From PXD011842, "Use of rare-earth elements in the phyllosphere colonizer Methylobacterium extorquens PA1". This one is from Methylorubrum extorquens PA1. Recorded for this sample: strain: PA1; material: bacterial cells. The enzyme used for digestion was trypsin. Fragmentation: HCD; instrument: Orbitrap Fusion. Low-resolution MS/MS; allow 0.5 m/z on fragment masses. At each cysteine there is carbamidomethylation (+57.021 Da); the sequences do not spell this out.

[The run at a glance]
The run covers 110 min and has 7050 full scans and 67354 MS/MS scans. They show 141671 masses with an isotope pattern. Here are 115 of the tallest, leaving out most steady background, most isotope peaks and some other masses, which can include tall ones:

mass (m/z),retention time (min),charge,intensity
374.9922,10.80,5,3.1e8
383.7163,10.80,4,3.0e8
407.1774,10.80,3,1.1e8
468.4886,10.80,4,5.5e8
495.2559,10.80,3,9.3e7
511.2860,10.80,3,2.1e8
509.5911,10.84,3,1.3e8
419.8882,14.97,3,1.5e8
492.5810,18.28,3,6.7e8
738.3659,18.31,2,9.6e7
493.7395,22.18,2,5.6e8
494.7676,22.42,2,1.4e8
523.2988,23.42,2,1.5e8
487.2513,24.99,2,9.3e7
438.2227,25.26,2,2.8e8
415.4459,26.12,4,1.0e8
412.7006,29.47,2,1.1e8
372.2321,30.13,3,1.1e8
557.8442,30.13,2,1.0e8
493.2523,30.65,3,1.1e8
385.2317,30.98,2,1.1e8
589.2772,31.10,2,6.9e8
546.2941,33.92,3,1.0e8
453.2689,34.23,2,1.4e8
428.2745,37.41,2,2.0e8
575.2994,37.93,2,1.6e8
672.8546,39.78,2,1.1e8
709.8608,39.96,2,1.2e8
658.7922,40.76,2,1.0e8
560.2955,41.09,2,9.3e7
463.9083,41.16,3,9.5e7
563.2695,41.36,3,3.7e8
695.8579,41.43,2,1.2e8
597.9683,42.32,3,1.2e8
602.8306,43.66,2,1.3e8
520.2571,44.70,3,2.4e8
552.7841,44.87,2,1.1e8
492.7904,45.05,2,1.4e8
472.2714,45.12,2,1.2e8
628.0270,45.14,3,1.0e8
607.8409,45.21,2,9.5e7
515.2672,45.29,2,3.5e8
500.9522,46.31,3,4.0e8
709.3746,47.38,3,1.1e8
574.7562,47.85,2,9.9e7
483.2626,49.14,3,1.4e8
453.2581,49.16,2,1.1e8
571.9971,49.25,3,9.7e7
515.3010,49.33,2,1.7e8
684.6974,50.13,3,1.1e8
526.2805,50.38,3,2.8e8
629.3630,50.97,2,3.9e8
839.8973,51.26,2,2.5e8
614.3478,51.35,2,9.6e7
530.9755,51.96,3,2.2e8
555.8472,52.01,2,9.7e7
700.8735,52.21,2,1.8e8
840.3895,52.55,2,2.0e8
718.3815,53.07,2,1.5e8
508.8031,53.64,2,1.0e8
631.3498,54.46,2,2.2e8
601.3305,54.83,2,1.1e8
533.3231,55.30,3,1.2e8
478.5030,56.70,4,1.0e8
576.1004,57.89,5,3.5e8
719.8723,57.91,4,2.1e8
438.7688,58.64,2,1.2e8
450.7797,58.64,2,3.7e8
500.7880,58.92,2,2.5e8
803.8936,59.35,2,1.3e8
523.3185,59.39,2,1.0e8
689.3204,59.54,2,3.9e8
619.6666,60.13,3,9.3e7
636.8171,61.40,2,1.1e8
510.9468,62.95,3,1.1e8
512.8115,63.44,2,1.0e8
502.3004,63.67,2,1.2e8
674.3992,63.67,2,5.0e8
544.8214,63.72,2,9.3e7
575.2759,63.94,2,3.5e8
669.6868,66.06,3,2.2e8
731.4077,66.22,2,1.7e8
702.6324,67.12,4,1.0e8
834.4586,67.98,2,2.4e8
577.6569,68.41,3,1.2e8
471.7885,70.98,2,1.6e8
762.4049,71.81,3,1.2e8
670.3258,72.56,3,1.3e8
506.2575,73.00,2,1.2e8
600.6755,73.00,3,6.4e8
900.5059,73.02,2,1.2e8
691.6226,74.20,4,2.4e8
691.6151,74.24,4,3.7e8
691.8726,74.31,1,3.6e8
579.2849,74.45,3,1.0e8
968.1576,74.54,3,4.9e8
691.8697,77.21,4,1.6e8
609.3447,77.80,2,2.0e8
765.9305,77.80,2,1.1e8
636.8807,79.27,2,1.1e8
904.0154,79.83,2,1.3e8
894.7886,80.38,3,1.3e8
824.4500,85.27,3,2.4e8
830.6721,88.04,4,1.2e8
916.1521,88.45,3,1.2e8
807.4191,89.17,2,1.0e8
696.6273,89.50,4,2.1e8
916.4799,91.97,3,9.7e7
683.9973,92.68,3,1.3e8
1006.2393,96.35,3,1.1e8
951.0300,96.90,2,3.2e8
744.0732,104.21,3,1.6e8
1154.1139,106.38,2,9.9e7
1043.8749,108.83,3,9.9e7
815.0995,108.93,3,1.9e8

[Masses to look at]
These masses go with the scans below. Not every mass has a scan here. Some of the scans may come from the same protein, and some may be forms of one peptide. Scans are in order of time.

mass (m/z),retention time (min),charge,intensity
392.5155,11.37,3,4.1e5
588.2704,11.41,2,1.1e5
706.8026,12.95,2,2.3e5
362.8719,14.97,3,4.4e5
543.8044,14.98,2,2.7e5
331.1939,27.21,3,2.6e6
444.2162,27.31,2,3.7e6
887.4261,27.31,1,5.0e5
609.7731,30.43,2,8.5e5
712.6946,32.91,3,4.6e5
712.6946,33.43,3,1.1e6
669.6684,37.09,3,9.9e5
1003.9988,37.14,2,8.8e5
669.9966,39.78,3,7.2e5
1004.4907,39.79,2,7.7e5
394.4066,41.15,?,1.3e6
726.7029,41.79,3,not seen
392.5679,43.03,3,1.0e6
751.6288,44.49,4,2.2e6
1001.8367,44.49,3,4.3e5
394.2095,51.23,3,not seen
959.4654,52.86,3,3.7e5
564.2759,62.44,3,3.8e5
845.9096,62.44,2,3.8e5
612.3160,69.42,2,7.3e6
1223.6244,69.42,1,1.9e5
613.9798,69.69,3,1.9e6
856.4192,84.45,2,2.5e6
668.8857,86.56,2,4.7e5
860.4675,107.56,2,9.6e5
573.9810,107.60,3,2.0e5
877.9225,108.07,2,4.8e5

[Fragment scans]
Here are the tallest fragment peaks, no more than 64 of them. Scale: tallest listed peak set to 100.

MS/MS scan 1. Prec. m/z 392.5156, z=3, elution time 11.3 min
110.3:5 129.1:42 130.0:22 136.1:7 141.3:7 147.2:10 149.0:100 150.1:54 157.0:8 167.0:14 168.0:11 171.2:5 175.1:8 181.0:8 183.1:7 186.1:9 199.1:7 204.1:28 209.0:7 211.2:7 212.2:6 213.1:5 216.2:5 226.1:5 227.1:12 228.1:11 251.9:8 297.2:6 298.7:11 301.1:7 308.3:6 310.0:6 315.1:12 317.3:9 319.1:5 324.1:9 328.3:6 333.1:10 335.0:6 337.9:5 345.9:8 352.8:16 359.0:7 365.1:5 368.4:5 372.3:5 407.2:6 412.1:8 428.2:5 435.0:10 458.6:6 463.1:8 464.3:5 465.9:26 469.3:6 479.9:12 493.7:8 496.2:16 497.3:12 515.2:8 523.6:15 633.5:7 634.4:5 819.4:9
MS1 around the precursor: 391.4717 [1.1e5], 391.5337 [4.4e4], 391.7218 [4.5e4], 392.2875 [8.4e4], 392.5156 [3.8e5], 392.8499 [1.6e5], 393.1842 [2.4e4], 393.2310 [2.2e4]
What it could be:
* LNEDAHYEGK | 99%
Explained peaks: y1 +K (147.2), y2 +G (204.1), y3 +E (333.1), y3²⁺ (167.0), y4 +Y (496.2), y5²⁺ +H (317.3), y6²⁺ +A (352.8), y7 +D (819.4), y1-H2O (129.1), y2-H2O (186.1), y3-H2O (315.1), y8-H2O²⁺ (465.9), imm. Y (136.1)

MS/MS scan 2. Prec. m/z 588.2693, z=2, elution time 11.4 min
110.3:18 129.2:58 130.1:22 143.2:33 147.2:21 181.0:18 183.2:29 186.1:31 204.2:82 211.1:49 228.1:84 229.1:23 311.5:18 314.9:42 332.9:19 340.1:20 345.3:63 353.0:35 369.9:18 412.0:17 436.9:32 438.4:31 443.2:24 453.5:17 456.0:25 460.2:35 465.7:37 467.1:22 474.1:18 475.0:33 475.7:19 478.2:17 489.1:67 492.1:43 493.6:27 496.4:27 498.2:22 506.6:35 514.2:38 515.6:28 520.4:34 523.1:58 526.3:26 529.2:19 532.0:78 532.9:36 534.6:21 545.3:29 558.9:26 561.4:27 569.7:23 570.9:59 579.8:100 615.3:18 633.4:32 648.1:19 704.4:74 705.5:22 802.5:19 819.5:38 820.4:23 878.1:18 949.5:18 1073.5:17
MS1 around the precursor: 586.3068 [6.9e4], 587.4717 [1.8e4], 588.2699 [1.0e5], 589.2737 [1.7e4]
The same neutral mass as scan 1, in a different charge state and at about the same time. The peaks in common include that scan's y1, y2, y4, y6²⁺ and y7.
What it could be:
* LNEDAHYEGK | 99%
Explained peaks: y1 +K (147.2), y2 +G (204.2), y4 +YE (496.4), y5 +H (633.4), y6 +A (704.4), y6²⁺ (353.0), y7 +D (819.5), y8²⁺ +E (475.0), y9²⁺ +N (532.0), b2 +LN (228.1), y1-H2O (129.2), y2-H2O (186.1), y5-H2O (615.3), b2-NH3 (211.1), b3-NH3 (340.1), b5-NH3 (526.3), imm. H (110.3), y6 13C (705.5), y7 13C (820.4)

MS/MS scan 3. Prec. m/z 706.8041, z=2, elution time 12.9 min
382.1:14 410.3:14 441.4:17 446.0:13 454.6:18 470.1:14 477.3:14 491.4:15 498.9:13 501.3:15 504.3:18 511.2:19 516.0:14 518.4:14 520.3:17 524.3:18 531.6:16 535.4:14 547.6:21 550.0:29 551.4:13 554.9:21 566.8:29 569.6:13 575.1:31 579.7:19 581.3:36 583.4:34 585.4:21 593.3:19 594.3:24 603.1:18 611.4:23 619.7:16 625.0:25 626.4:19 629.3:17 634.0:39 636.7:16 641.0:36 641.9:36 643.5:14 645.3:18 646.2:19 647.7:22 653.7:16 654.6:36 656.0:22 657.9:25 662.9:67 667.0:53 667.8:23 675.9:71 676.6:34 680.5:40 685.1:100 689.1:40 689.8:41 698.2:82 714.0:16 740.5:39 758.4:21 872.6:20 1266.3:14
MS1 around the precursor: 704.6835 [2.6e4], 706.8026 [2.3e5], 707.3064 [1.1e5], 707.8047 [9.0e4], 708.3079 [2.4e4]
What it could be: none found

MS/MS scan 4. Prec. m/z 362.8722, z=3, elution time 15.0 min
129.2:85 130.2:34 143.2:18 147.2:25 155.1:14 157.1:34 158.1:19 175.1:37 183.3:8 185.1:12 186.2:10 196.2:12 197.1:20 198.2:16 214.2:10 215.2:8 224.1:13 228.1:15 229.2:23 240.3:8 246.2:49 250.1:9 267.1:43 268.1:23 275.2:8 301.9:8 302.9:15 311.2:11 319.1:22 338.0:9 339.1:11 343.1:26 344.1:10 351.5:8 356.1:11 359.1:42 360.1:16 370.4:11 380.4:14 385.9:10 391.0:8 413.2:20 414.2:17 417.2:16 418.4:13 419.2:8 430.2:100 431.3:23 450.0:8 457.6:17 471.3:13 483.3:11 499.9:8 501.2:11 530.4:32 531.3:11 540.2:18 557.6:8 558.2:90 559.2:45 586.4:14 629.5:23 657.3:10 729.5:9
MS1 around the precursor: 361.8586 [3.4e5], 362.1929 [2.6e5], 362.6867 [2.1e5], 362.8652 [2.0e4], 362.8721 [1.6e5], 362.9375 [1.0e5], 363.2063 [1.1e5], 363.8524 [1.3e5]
What it could be:
* RGEASGVALAR | 99%
Explained peaks: y1 +R (175.1), y2 +A (246.2), y3 +L (359.1), y4 +A (430.2), y6 +GV (586.4), b2 +RG (214.2), b3 +E (343.1), b5 +AS (501.2), b6 +G (558.2), b7 +V (657.3), y1-H2O (157.1), y2-H2O (228.1), b2-NH3 (197.1), b6-H2O (540.2), a1 (129.2), y4 13C (431.3), b6 13C (559.2)

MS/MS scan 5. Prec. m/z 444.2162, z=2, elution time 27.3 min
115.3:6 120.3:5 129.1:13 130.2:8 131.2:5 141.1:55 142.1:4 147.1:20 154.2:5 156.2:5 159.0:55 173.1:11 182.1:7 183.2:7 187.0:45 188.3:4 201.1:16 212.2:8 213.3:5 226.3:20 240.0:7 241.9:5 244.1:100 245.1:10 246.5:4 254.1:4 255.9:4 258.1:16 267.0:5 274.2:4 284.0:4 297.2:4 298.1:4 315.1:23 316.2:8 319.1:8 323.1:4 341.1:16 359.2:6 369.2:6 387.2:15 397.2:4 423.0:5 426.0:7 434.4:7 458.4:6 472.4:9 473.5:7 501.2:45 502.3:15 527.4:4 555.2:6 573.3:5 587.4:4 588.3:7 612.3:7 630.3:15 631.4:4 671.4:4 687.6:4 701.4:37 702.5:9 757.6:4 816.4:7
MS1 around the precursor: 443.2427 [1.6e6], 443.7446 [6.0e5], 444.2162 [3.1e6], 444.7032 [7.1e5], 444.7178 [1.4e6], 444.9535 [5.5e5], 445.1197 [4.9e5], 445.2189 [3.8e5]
What it could be:
* ADAEWAPK | 99%
Explained peaks: y1 +K (147.1), y2 +P (244.1), y3 +A (315.1), y4 +W (501.2), y5 +E (630.3), y6 +A (701.4), y7 +D (816.4), b2 +AD (187.0), b3 +A (258.1), b4 +E (387.2), b5 +W (573.3), y1-H2O (129.1), y3-H2O (297.2), y5-H2O (612.3), b3-H2O (240.0), b4-H2O (369.2), b5-H2O (555.2), y4 13C (502.3), y5 13C (631.4), y6 13C (702.5)

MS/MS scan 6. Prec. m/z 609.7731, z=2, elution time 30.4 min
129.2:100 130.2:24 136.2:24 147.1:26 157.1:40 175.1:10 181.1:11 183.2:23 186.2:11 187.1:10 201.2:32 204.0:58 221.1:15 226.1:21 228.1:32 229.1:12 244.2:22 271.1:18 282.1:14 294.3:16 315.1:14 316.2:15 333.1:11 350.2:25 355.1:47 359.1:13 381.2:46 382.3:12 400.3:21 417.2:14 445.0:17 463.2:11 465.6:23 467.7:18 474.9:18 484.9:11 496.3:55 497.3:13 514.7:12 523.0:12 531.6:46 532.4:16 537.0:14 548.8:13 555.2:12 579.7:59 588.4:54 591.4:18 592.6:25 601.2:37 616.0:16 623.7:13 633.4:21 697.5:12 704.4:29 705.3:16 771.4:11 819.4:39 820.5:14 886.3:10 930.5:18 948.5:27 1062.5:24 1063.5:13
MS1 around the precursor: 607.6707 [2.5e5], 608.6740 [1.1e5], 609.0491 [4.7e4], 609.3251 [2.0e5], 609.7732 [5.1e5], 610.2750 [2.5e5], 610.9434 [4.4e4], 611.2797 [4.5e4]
Compared with scan 1, this peptide measures about 43.01 Da heavier. Recurring here: that scan's y1, y2, y4 and y7.
What it could be:
* [Carbamyl]-LNEDAHYEGK | 90%
Explained peaks: y1 +K (147.1), y2 +G (204.0), y4 +YE (496.3), y5 +H (633.4), y6 +A (704.4), y7 +D (819.4), y8 +E (948.5), y8²⁺ (474.9), y9 +N (1062.5), y9²⁺ (531.6), b1 +[Carbamyl]-L (157.1), b2 +N (271.1), b3 +E (400.3), b7 (886.3), y2-H2O (186.2), y3-NH3 (316.2), a1 (129.2), precursor-H2O²⁺ (601.2), imm. Y (136.2), y6 13C (705.3), y7 13C (820.5), y9 13C (1063.5)

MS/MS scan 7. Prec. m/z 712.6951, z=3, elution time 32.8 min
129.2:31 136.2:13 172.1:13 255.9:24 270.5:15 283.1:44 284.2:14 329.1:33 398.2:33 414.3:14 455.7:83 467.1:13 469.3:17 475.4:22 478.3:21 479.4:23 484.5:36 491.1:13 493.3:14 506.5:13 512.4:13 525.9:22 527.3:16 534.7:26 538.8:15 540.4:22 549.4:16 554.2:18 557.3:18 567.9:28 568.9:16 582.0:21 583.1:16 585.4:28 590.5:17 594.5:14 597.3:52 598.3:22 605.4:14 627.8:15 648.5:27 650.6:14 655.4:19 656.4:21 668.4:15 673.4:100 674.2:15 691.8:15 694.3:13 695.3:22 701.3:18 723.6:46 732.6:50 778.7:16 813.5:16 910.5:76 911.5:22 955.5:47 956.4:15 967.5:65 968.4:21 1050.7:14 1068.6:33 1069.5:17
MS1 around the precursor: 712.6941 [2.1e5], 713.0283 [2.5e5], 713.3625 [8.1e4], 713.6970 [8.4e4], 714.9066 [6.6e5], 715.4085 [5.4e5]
What it could be:
* KVTDTQPGQLTGPTN[Deamidated]GPNGPR | 95%
Explained peaks: y3 +GPR (329.1), y5 +PN (540.4), y6 +G (597.3), y8 +TN[Deamidated] (813.5), y9 +P (910.5), y9²⁺ (455.7), y10 +G (967.5), y10²⁺ (484.5), y15²⁺ (732.6), b6 (673.4), b8²⁺ +PG (414.3), b9 +Q (955.5), b9²⁺ (478.3), b11²⁺ +LT (585.4), y7-H2O (694.3), y7-NH3 (695.3), b5-H2O (527.3), b6-NH3 (656.4), b10-H2O²⁺ or y11-H2O²⁺ (525.9), y11²⁺ or b10²⁺ (534.7), y13²⁺ or b6-H2O (655.4), y11 or b10 (1068.6), y6 13C (598.3), b6 13C (674.2), y9 13C (911.5), b9 13C (956.4), y10 13C (968.4)

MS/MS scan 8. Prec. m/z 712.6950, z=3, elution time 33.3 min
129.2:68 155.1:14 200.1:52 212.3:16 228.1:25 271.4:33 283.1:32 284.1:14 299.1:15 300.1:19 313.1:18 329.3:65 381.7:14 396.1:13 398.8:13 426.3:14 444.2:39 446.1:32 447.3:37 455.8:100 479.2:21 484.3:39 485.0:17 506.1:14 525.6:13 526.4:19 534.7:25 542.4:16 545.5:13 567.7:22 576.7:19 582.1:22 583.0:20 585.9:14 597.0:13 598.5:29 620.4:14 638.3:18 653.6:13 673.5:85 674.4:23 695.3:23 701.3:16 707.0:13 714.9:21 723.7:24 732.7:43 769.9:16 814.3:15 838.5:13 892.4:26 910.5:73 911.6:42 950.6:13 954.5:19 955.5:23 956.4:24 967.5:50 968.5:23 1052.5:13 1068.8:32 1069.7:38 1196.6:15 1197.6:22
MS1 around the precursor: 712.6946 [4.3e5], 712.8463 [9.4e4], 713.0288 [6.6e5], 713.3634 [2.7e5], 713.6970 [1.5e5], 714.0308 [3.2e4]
The same precursor as scan 7. A modification may sit on another residue here, which would move the fragments between the two sites. Shared peaks include scan 7's b6, b9, y9, y9²⁺, y10, y10²⁺ and y15²⁺.
What it could be:
* KVTDTQPGQLTGPTNGPN[Deamidated]GPR | 65%
* KVTDTQPGQLTGPTN[Deamidated]GPNGPR | 30%
Explained peaks for the leading candidate: y5²⁺ (271.4), y6 +G (598.5), y9 +PTN (910.5), y9²⁺ (455.8), y10 +G (967.5), y10²⁺ (484.3), y15²⁺ (732.7), b2 +KV (228.1), b5 +TDT (545.5), b6 +Q (673.5), b9 +PGQ (955.5), b15²⁺ (769.9), y7-NH3 (695.3), y9-H2O (892.4), b13-H2O²⁺ (653.6), a2 (200.1), y3 or b3 (329.3), b4-H2O or y4-H2O (426.3), y4 or b4 (444.2), y11²⁺ or b10²⁺ (534.7), b10 or y11 (1068.8), precursor-H2O³⁺ (707.0), b6 13C (674.4), y9 13C (911.6), y10 13C (968.5)

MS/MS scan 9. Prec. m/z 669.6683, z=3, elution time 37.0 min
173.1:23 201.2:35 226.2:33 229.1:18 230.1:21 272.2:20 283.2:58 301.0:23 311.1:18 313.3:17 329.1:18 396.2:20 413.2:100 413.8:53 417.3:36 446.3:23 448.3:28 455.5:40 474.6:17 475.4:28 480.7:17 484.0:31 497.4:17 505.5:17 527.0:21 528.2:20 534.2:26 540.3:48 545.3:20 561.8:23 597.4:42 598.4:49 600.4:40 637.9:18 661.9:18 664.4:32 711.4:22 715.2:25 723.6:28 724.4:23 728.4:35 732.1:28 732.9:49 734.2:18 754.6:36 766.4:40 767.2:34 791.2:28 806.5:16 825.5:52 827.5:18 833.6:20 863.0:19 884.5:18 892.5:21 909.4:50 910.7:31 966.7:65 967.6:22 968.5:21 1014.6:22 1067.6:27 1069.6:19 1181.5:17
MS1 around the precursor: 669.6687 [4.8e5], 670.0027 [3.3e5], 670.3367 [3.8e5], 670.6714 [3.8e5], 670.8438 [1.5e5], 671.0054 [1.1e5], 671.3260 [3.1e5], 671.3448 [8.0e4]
Against scan 7, the neutral mass is about 129.08 Da lighter. Shared peaks include scan 7's y3, y5, y6, y9²⁺ and y15²⁺.
What it could be:
* VTDTQPGQLTGPTNGPNGPR | 99%
Explained peaks: y2 +PR (272.2), y3 +G (329.1), y5 +PN (540.3), y6 +G (597.4), y7 +N (711.4), y9 +PT (909.4), y9²⁺ (455.5), y10 +G (966.7), y10²⁺ (484.0), y11 +T (1067.6), y11²⁺ (534.2), y15²⁺ (732.1), b2 +VT (201.2), b4 +DT (417.3), b5 +Q (545.3), b8 +PGQ (827.5), b12²⁺ (598.4), y9-NH3 (892.5), a2 (173.1), y10 13C (967.6)

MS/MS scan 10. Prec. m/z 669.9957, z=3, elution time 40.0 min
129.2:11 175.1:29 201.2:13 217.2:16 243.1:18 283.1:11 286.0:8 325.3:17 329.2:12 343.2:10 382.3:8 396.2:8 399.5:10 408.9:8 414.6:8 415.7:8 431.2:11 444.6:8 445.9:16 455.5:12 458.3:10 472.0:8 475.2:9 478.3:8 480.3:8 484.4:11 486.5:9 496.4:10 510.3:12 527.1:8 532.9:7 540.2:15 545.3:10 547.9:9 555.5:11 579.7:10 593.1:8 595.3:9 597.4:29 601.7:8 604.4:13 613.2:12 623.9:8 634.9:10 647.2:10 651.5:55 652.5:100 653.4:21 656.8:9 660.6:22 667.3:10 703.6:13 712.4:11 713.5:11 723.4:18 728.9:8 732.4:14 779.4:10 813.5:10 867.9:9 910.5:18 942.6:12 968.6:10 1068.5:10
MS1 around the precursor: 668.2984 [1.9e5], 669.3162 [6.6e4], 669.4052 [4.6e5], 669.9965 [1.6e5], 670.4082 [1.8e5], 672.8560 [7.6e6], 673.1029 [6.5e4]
Compared with scan 9, the neutral mass is about 0.98 Da heavier. The peaks in common include scan 9's b2, b5, y3, y6, y10²⁺ and y15²⁺.
What it could be:
* VTDTQPGQLTGPTN[Deamidated]GPNGPR | 98%
Explained peaks: y1 +R (175.1), y3 +GP (329.2), y6 +GPN (597.4), y7 +N[Deamidated] (712.4), y8 +T (813.5), y9 +P (910.5), y10²⁺ +G (484.4), y11 +T (1068.5), y15²⁺ (732.4), b2 +VT (201.2), b5 +DTQ (545.3)

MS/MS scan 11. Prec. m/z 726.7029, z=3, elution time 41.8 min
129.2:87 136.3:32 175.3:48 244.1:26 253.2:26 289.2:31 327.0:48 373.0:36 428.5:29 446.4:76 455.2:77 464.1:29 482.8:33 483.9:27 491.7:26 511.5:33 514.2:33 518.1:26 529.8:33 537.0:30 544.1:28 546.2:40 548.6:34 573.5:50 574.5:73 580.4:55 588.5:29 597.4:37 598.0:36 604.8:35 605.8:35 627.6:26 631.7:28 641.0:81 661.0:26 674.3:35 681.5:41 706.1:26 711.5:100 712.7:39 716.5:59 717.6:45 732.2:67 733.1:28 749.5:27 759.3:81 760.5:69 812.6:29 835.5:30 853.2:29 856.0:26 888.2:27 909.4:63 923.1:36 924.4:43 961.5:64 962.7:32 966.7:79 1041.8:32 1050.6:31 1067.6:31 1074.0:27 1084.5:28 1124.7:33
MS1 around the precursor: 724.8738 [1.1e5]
Compared with scan 9, the neutral mass is about 171.10 Da heavier. Shared peaks include that scan's y6, y7, y9, y10, y11 and y15²⁺. Shifted by that mass: that scan's b4 to 588.5 (b5 here), b5 to 716.5 (b6 here).
What it could be:
* [Carbamyl]-KVTDTQPGQLTGPTNGPNGPR | 65%
Explained peaks: y1 +R (175.3), y6 (597.4), y7 +N (711.5), y8 +T (812.6), y9 +P (909.4), y10 +G (966.7), y11 +T (1067.6), y15²⁺ (732.2), b2²⁺ +[Carbamyl]-KV (136.3), b4²⁺ +TD (244.1), b5 +T (588.5), b6 +Q (716.5), b2-H2O (253.2), y7 13C (712.7)

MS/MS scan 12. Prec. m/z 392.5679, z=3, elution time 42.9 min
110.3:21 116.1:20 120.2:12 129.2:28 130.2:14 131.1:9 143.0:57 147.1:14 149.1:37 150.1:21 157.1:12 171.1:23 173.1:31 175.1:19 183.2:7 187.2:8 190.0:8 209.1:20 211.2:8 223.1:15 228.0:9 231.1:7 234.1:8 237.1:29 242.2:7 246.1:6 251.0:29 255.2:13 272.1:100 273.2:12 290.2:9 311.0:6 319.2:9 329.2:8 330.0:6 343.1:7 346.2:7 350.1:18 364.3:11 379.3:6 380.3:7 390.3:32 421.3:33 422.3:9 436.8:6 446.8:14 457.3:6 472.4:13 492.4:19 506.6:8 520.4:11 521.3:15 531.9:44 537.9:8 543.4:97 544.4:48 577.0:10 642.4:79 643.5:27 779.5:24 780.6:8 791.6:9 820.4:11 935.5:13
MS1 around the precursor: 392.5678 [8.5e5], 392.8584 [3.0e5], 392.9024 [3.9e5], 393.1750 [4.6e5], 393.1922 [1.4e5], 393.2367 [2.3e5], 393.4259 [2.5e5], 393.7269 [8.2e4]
What it could be:
* LGLLHVAAEPR | 99%
Explained peaks: y1 +R (175.1), y4 +AEP (472.4), y5 +A (543.4), y6 +V (642.4), y7 +H (779.5), y7²⁺ (390.3), y8²⁺ +L (446.8), y10²⁺ +GL (531.9), b2 +LG (171.1), y2-NH3 (255.2), b10-H2O²⁺ (492.4), y5²⁺ or y2 (272.1), y6 13C (643.5), y7 13C (780.6)

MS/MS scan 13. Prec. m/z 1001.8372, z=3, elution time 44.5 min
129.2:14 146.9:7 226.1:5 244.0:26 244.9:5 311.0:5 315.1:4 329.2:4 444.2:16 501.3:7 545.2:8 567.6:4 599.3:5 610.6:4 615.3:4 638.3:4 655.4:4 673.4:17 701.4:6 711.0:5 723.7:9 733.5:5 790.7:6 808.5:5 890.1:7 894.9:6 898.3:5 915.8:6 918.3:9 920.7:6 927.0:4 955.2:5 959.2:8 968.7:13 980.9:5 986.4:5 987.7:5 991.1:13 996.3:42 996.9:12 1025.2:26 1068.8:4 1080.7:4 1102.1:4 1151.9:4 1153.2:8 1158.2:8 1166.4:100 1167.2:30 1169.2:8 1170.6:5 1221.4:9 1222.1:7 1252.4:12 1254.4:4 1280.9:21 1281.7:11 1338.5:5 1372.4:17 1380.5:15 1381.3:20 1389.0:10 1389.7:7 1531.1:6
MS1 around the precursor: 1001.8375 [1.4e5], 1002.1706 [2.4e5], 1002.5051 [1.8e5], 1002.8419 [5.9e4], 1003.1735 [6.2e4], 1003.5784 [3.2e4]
Relative to scan 5, the neutral mass is about 2116.07 Da heavier. Recurring here: scan 5's y1, y2, y3, y4 and y6.
What it could be:
* KVTDTQPGQLTGPTNGPNGPRADAEWAPK | 99%
Explained peaks: y1 +K (146.9), y2 +P (244.0), y3 +A (315.1), y4 +W (501.3), y6 +AE (701.4), y11²⁺ (599.3), y14²⁺ +GPN (733.5), y18²⁺ (918.3), y19²⁺ +T (968.7), y20²⁺ +L (1025.2), y23²⁺ +PGQ (1166.4), y25²⁺ +TQ (1280.9), y27²⁺ +TD (1389.0), b3 +KVT (329.2), b4 +D (444.2), b5 +T (545.2), b6 +Q (673.4), b20²⁺ (980.9), b23²⁺ +RAD (1151.9), b25²⁺ +AE (1252.4), b27²⁺ +WA (1380.5), y2-H2O (226.1), b6-H2O (655.4), b18-H2O²⁺ (894.9), y24-H2O²⁺ or y24-NH3²⁺ (1221.4)

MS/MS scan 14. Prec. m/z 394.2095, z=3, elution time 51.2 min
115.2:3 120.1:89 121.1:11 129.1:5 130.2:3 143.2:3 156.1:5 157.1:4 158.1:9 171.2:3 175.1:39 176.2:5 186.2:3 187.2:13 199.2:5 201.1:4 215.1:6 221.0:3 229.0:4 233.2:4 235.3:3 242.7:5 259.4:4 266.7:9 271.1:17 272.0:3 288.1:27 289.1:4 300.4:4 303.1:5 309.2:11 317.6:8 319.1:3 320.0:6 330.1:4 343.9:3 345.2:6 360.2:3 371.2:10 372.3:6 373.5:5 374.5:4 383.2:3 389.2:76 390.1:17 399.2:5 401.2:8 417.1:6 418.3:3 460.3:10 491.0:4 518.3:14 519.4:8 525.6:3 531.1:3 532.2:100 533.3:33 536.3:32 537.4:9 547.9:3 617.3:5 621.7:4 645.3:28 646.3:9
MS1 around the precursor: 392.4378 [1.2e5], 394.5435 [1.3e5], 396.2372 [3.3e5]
What it could be:
* MREDLFTLR | 99%
Explained peaks: y1 +R (175.1), y4 +FTL (536.3), b3 +MRE (417.1), b4 +D (532.2), b4²⁺ (266.7), b5 +L (645.3), y1-NH3 (158.1), y3-H2O (371.2), y4-H2O (518.3), b2-NH3 or y2-NH3 (271.1), b2 or y2 (288.1), y3 or a3 (389.2), imm. F (120.1), b4 13C (533.3), y4 13C (537.4), b5 13C (646.3)

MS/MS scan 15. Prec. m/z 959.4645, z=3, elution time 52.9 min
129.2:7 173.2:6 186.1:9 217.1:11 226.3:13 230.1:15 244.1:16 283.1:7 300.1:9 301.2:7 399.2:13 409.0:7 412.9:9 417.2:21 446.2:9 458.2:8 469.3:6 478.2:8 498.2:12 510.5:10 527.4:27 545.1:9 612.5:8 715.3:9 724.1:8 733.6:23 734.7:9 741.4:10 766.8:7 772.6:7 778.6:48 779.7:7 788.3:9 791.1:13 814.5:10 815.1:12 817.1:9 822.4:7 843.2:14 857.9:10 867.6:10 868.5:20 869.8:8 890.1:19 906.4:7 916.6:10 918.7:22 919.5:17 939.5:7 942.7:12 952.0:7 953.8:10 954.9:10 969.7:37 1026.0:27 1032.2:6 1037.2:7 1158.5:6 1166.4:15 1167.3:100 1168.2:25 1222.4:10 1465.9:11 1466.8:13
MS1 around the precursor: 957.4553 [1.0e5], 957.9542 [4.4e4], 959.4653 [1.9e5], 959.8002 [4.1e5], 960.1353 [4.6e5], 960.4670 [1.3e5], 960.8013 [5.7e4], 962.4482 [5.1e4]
What it could be:
* VTDTQPGQLTGPTN[Deamidated]GPNGPRADAEWAPK | 30%
* VTDTQPGQLTGPTNGPN[Deamidated]GPRADAEWAPK | 10%
Explained peaks for the leading candidate: y2 +PK (244.1), y7²⁺ (409.0), y14 (1465.9), y14²⁺ (733.6), y15²⁺ +N[Deamidated] (791.1), y17²⁺ +PT (890.1), y18²⁺ +G (918.7), y20²⁺ +LT (1026.0), y23²⁺ +PGQ (1166.4), b4 (417.2), b5 +Q (545.1), y1-H2O (129.2), y2-H2O (226.3), b4-H2O (399.2), b5-H2O (527.4), a2 (173.2), precursor-H2O³⁺ (953.8)

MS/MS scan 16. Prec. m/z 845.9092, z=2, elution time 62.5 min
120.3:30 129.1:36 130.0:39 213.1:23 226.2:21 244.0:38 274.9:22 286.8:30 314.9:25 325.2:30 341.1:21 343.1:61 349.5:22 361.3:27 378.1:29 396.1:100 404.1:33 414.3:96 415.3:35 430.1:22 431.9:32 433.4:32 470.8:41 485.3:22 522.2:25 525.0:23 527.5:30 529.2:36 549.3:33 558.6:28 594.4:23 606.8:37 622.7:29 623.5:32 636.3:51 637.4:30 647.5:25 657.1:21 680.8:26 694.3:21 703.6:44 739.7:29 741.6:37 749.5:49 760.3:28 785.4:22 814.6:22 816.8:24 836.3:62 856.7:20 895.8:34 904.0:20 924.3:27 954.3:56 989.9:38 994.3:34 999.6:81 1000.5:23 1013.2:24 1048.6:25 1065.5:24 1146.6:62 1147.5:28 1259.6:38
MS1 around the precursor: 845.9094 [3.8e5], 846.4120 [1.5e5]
What it could be:
* SATTAIFYSISNCQK | 99%
Explained peaks: y4 (549.3), y5 +S (636.3), y6 +I (749.5), y7 +S (836.3), y8 +Y (999.6), y9 +F (1146.6), y10 +I (1259.6), b4 (361.3), y1-H2O (129.1), y11-H2O²⁺ (657.1), b4-H2O (343.1), b5-H2O (414.3), imm. F (120.3), b5-H2O 13C (415.3), y8 13C (1000.5), y9 13C (1147.5)

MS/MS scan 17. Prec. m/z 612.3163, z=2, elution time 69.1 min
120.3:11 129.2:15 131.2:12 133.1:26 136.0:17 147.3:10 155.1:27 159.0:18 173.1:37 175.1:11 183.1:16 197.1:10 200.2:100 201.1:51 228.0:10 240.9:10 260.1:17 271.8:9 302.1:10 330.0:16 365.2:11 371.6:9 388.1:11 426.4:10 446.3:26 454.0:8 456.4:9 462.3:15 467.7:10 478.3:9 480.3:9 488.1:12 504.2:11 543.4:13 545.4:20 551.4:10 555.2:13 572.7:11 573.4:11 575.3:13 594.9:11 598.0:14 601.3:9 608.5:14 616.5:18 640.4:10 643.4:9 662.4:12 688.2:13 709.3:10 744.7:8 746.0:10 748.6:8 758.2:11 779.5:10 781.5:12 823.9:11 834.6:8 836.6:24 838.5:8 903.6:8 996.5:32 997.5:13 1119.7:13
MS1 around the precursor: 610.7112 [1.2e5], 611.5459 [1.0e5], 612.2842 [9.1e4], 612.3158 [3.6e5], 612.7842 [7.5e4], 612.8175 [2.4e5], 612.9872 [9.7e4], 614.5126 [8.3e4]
What it could be:
* NLCGYAVWLK | 99%
Explained peaks: y1 +K (147.3), y3 +WL (446.3), y4 +V (545.4), y5 +A (616.5), y6 +Y (779.5), y7 +G (836.6), y8 +C (996.5), b3 +NLC (388.1), b5 +GY (608.5), y1-H2O (129.2), b6-NH3 (662.4), a2 (200.2), imm. Y (136.0), imm. W (159.0), y8 13C (997.5)

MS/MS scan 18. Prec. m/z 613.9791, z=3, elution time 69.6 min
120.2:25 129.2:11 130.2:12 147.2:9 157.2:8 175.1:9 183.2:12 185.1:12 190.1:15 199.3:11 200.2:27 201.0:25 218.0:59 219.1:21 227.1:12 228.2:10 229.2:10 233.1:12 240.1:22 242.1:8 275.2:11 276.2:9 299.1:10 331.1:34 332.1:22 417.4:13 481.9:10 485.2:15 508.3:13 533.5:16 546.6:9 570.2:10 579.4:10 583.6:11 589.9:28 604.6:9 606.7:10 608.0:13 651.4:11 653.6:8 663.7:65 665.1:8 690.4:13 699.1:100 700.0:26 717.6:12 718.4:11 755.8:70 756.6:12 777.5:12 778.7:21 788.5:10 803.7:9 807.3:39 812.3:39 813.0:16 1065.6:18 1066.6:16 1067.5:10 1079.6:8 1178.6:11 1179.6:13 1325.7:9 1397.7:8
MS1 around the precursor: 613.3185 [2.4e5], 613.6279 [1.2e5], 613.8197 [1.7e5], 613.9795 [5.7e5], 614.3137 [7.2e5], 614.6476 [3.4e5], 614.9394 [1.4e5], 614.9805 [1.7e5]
What it could be:
* GCLIAFLCQSQTWKK | 99%
Explained peaks: y1 +K (147.2), y2 +K (275.2), y6 (777.5), y8 +CQ (1065.6), y8²⁺ (533.5), y9 +L (1178.6), y9²⁺ (589.9), y10 +F (1325.7), y10²⁺ (663.7), y11²⁺ +A (699.1), y12²⁺ +I (755.8), y13²⁺ +L (812.3), b2 +GC (218.0), b3 +L (331.1), b3-H2O²⁺ (157.2), a2 (190.1), y5 or b12²⁺ (690.4), precursor-H2O³⁺ (608.0), imm. F (120.2)

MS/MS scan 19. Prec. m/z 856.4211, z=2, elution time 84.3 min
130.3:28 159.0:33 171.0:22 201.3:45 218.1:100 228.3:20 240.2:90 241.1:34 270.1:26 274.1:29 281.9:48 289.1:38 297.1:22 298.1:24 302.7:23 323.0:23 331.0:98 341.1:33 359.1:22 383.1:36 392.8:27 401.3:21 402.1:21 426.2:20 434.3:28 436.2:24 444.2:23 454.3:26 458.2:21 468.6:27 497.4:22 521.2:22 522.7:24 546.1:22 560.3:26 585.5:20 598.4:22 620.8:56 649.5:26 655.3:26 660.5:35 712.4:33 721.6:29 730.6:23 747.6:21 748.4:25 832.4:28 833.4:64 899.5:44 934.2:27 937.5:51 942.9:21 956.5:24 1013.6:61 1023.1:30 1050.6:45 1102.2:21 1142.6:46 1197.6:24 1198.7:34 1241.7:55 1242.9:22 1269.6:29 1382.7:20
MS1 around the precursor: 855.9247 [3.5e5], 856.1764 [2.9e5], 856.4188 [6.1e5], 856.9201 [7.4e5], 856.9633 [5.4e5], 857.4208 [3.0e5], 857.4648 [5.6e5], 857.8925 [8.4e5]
Against scan 18, the neutral mass is about 128.09 Da lighter. The peaks in common include that scan's b2 and b3. Moved by the same mass: scan 18's y6 to 649.5 (y5 here), y8 to 937.5 (y7 here), y9 to 1050.6 (y8 here), y10 to 1197.6 (y9 here).
What it could be:
* GCLIAFLCQSQTWK | 99%
Explained peaks: y3 +TWK (434.3), y5 +SQ (649.5), y7 +CQ (937.5), y8 +L (1050.6), y9 +F (1197.6), b2 +GC (218.1), b3 +L (331.0), b4 +I (444.2), b4-H2O (426.2), b5-H2O (497.4), imm. W (159.0)

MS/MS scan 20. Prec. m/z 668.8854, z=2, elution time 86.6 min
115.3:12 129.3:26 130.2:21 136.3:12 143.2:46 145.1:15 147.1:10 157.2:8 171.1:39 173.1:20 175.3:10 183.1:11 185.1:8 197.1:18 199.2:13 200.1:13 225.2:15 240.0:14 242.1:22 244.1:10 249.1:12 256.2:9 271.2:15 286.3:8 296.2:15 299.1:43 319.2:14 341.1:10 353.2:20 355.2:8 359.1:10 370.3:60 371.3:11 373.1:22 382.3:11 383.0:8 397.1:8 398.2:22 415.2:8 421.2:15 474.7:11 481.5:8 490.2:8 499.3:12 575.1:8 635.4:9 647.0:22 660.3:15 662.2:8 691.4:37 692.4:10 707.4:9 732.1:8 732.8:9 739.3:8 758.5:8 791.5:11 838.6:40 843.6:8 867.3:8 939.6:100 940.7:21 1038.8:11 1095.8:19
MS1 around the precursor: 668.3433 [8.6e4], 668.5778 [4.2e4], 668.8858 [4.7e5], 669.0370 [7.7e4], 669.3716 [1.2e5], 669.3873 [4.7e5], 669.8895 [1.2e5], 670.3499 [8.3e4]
What it could be:
* GLAGVTFGNFLIK | 99%
Explained peaks: y1 +K (147.1), y3 +LI (373.1), y6 +GNF (691.4), y7 +F (838.6), y8 +T (939.6), y9 +V (1038.8), y10 +G (1095.8), b2 +GL (171.1), b3 +A (242.1), b4 +G (299.1), b5 +V (398.2), b6 +T (499.3), y3-H2O (355.2), y11-H2O²⁺ (575.1), b6-H2O (481.5), a2 (143.2), a4 (271.2), a5 (370.3), y6 13C (692.4), y8 13C (940.7)

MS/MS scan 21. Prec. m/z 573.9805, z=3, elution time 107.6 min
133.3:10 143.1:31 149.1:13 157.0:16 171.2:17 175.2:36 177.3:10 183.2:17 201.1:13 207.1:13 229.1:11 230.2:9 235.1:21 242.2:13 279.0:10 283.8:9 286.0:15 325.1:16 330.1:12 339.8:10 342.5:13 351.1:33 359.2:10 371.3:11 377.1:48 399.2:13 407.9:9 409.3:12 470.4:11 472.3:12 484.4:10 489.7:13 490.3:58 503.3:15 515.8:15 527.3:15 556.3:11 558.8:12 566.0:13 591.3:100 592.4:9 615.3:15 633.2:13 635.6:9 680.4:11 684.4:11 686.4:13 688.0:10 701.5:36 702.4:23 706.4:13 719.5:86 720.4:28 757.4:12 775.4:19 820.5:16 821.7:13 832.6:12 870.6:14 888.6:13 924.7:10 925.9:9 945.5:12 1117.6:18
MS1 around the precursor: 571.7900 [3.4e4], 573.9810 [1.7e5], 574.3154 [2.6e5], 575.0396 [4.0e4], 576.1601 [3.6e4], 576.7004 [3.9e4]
What it could be:
* AAISFLGDLIQTISDR | 99%
Explained peaks: y1 +R (175.2), y3 +SD (377.1), y5 +TI (591.3), y6 +Q (719.5), y7 +I (832.6), y8 +L (945.5), y10 +GD (1117.6), b2 +AA (143.1), b8 (775.4), b9 +L (888.6), y3-H2O (359.2), b8-H2O (757.4), b11-H2O²⁺ (556.3), b5-H2O or y4-H2O (472.3), y4 or b5 (490.3), y5 13C (592.4), y6 13C (720.4)

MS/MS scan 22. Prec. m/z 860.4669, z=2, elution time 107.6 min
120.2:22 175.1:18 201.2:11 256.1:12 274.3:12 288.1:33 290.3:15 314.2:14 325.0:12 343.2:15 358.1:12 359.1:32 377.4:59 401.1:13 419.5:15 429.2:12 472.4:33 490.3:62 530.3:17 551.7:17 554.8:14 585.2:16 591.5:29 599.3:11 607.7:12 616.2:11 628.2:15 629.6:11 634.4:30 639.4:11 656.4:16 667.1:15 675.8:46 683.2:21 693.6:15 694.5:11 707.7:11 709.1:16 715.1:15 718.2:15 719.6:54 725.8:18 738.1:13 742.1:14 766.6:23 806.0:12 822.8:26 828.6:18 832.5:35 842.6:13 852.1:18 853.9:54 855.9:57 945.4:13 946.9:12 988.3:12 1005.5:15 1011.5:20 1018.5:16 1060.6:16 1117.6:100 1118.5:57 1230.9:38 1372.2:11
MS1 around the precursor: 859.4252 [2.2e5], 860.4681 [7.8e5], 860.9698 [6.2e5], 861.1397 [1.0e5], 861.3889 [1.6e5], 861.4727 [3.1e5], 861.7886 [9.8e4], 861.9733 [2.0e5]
The same neutral mass as scan 21, at another charge and at about the same time. The peaks in common include scan 21's y1, y3, y5, y6, y7, y8 and y10.
What it could be:
* AAISFLGDLIQTISDR | 99%
Explained peaks: y1 +R (175.1), y2 +D (290.3), y3 +S (377.4), y5 +TI (591.5), y6 +Q (719.6), y7 +I (832.5), y8 +L (945.4), y9 +D (1060.6), y10 +G (1117.6), y11 +L (1230.9), y11²⁺ (616.2), b3 +AAI (256.1), b4 +S (343.2), b5-H2O (472.4), y4 or b5 (490.3), imm. F (120.2), y10 13C (1118.5)

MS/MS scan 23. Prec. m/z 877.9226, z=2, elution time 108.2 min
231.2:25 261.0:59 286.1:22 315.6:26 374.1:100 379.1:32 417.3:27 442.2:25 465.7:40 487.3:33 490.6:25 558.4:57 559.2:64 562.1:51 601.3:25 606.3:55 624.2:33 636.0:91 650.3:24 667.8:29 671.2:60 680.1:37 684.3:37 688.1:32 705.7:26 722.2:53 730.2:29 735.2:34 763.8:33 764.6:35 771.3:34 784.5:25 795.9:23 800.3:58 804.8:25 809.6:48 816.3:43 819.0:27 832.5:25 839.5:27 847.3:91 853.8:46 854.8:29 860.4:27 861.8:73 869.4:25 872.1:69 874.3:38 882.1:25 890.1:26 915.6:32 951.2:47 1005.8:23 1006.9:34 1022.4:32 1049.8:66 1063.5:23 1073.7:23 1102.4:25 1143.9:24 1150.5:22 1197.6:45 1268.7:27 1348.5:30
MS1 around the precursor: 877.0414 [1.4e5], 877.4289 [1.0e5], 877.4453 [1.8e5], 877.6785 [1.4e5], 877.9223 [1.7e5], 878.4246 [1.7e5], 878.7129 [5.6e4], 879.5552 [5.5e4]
What it could be:
* [Carbamyl]-GCLIAFLCQSQTWK | 40%
Explained peaks: y4 (562.1), y9 (1197.6), y10 +A (1268.7), b2 +[Carbamyl]-GC (261.0), b3 +L (374.1), b4 +I (487.3), b5 +A (558.4), y13-H2O²⁺ (819.0)

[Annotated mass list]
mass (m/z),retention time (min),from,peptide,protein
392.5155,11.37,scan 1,LNEDAHYEGK,DUF2147 domain-containing protein (A0AAX3WAI9)
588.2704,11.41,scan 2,LNEDAHYEGK,DUF2147 domain-containing protein (A0AAX3WAI9)
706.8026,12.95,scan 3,no label,-
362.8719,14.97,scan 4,RGEASGVALAR,Malonyl-CoA decarboxylase (A0AAX3WGS2)
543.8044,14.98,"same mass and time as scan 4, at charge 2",RGEASGVALAR,Malonyl-CoA decarboxylase (A0AAX3WGS2)
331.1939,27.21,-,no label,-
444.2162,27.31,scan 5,ADAEWAPK,DUF2147 domain-containing protein (A0AAX3WAI9)
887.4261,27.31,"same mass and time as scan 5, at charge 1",ADAEWAPK,DUF2147 domain-containing protein (A0AAX3WAI9)
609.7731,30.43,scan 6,[Carbamyl]-LNEDAHYEGK,DUF2147 domain-containing protein (A0AAX3WAI9)
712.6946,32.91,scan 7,KVTDTQPGQLTGPTN[Deamidated]GPNGPR,DUF2147 domain-containing protein (A0AAX3WAI9)
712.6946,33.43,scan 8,KVTDTQPGQLTGPTNGPN[Deamidated]GPR (site uncertain),DUF2147 domain-containing protein (A0AAX3WAI9)
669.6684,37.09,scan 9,VTDTQPGQLTGPTNGPNGPR,DUF2147 domain-containing protein (A0AAX3WAI9)
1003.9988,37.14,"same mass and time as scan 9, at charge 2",VTDTQPGQLTGPTNGPNGPR,DUF2147 domain-containing protein (A0AAX3WAI9)
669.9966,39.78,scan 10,VTDTQPGQLTGPTN[Deamidated]GPNGPR,DUF2147 domain-containing protein (A0AAX3WAI9)
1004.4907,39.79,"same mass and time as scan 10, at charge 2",VTDTQPGQLTGPTN[Deamidated]GPNGPR,DUF2147 domain-containing protein (A0AAX3WAI9)
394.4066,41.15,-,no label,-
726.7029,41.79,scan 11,[Carbamyl]-KVTDTQPGQLTGPTNGPNGPR (uncertain),"DUF2147 domain-containing protein (A0AAX3WAI9), if the peptide is right"
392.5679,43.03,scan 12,LGLLHVAAEPR,Malonyl-CoA decarboxylase (A0AAX3WGS2)
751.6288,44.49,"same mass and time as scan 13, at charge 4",KVTDTQPGQLTGPTNGPNGPRADAEWAPK,DUF2147 domain-containing protein (A0AAX3WAI9)
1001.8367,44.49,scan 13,KVTDTQPGQLTGPTNGPNGPRADAEWAPK,DUF2147 domain-containing protein (A0AAX3WAI9)
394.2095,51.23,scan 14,MREDLFTLR,Malonyl-CoA decarboxylase (A0AAX3WGS2)
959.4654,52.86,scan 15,VTDTQPGQLTGPTN[Deamidated]GPNGPRADAEWAPK (only a guess),"DUF2147 domain-containing protein (A0AAX3WAI9), if the peptide is right"
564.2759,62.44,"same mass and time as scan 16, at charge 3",SATTAIFYSISNCQK,Malonyl-CoA decarboxylase (A0AAX3WGS2)
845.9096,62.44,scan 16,SATTAIFYSISNCQK,Malonyl-CoA decarboxylase (A0AAX3WGS2)
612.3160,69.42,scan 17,NLCGYAVWLK,DUF2147 domain-containing protein (A0AAX3WAI9)
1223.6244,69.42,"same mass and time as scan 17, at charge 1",NLCGYAVWLK,DUF2147 domain-containing protein (A0AAX3WAI9)
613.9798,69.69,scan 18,GCLIAFLCQSQTWKK,DUF2147 domain-containing protein (A0AAX3WAI9)
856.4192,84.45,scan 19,GCLIAFLCQSQTWK,DUF2147 domain-containing protein (A0AAX3WAI9)
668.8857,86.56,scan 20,GLAGVTFGNFLIK,Malonyl-CoA decarboxylase (A0AAX3WGS2)
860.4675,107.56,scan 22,AAISFLGDLIQTISDR,Malonyl-CoA decarboxylase (A0AAX3WGS2)
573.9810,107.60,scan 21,AAISFLGDLIQTISDR,Malonyl-CoA decarboxylase (A0AAX3WGS2)
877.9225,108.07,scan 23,[Carbamyl]-GCLIAFLCQSQTWK (only a guess),"DUF2147 domain-containing protein (A0AAX3WAI9), if the peptide is right"

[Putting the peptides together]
- Scans 1, 2, 5, 6, 7, 8, 9, 10, 13, 17, 18 and 19: 8 peptides of DUF2147 domain-containing protein (KEC54_18765, A0AAX3WAI9, Methylorubrum extorquens). These scans cover residues 69-78, 114-123 and 149-191 of its 229 residues. Scans 11, 15 and 23 may belong here too.
- Scans 4, 12, 14, 16, 20, 21 and 22: 6 peptides of Malonyl-CoA decarboxylase (KEC54_27010, A0AAX3WGS2, Methylorubrum extorquens). These scans cover residues 2-17, 49-59, 107-117, 138-146 and 268-295 of its 469 residues.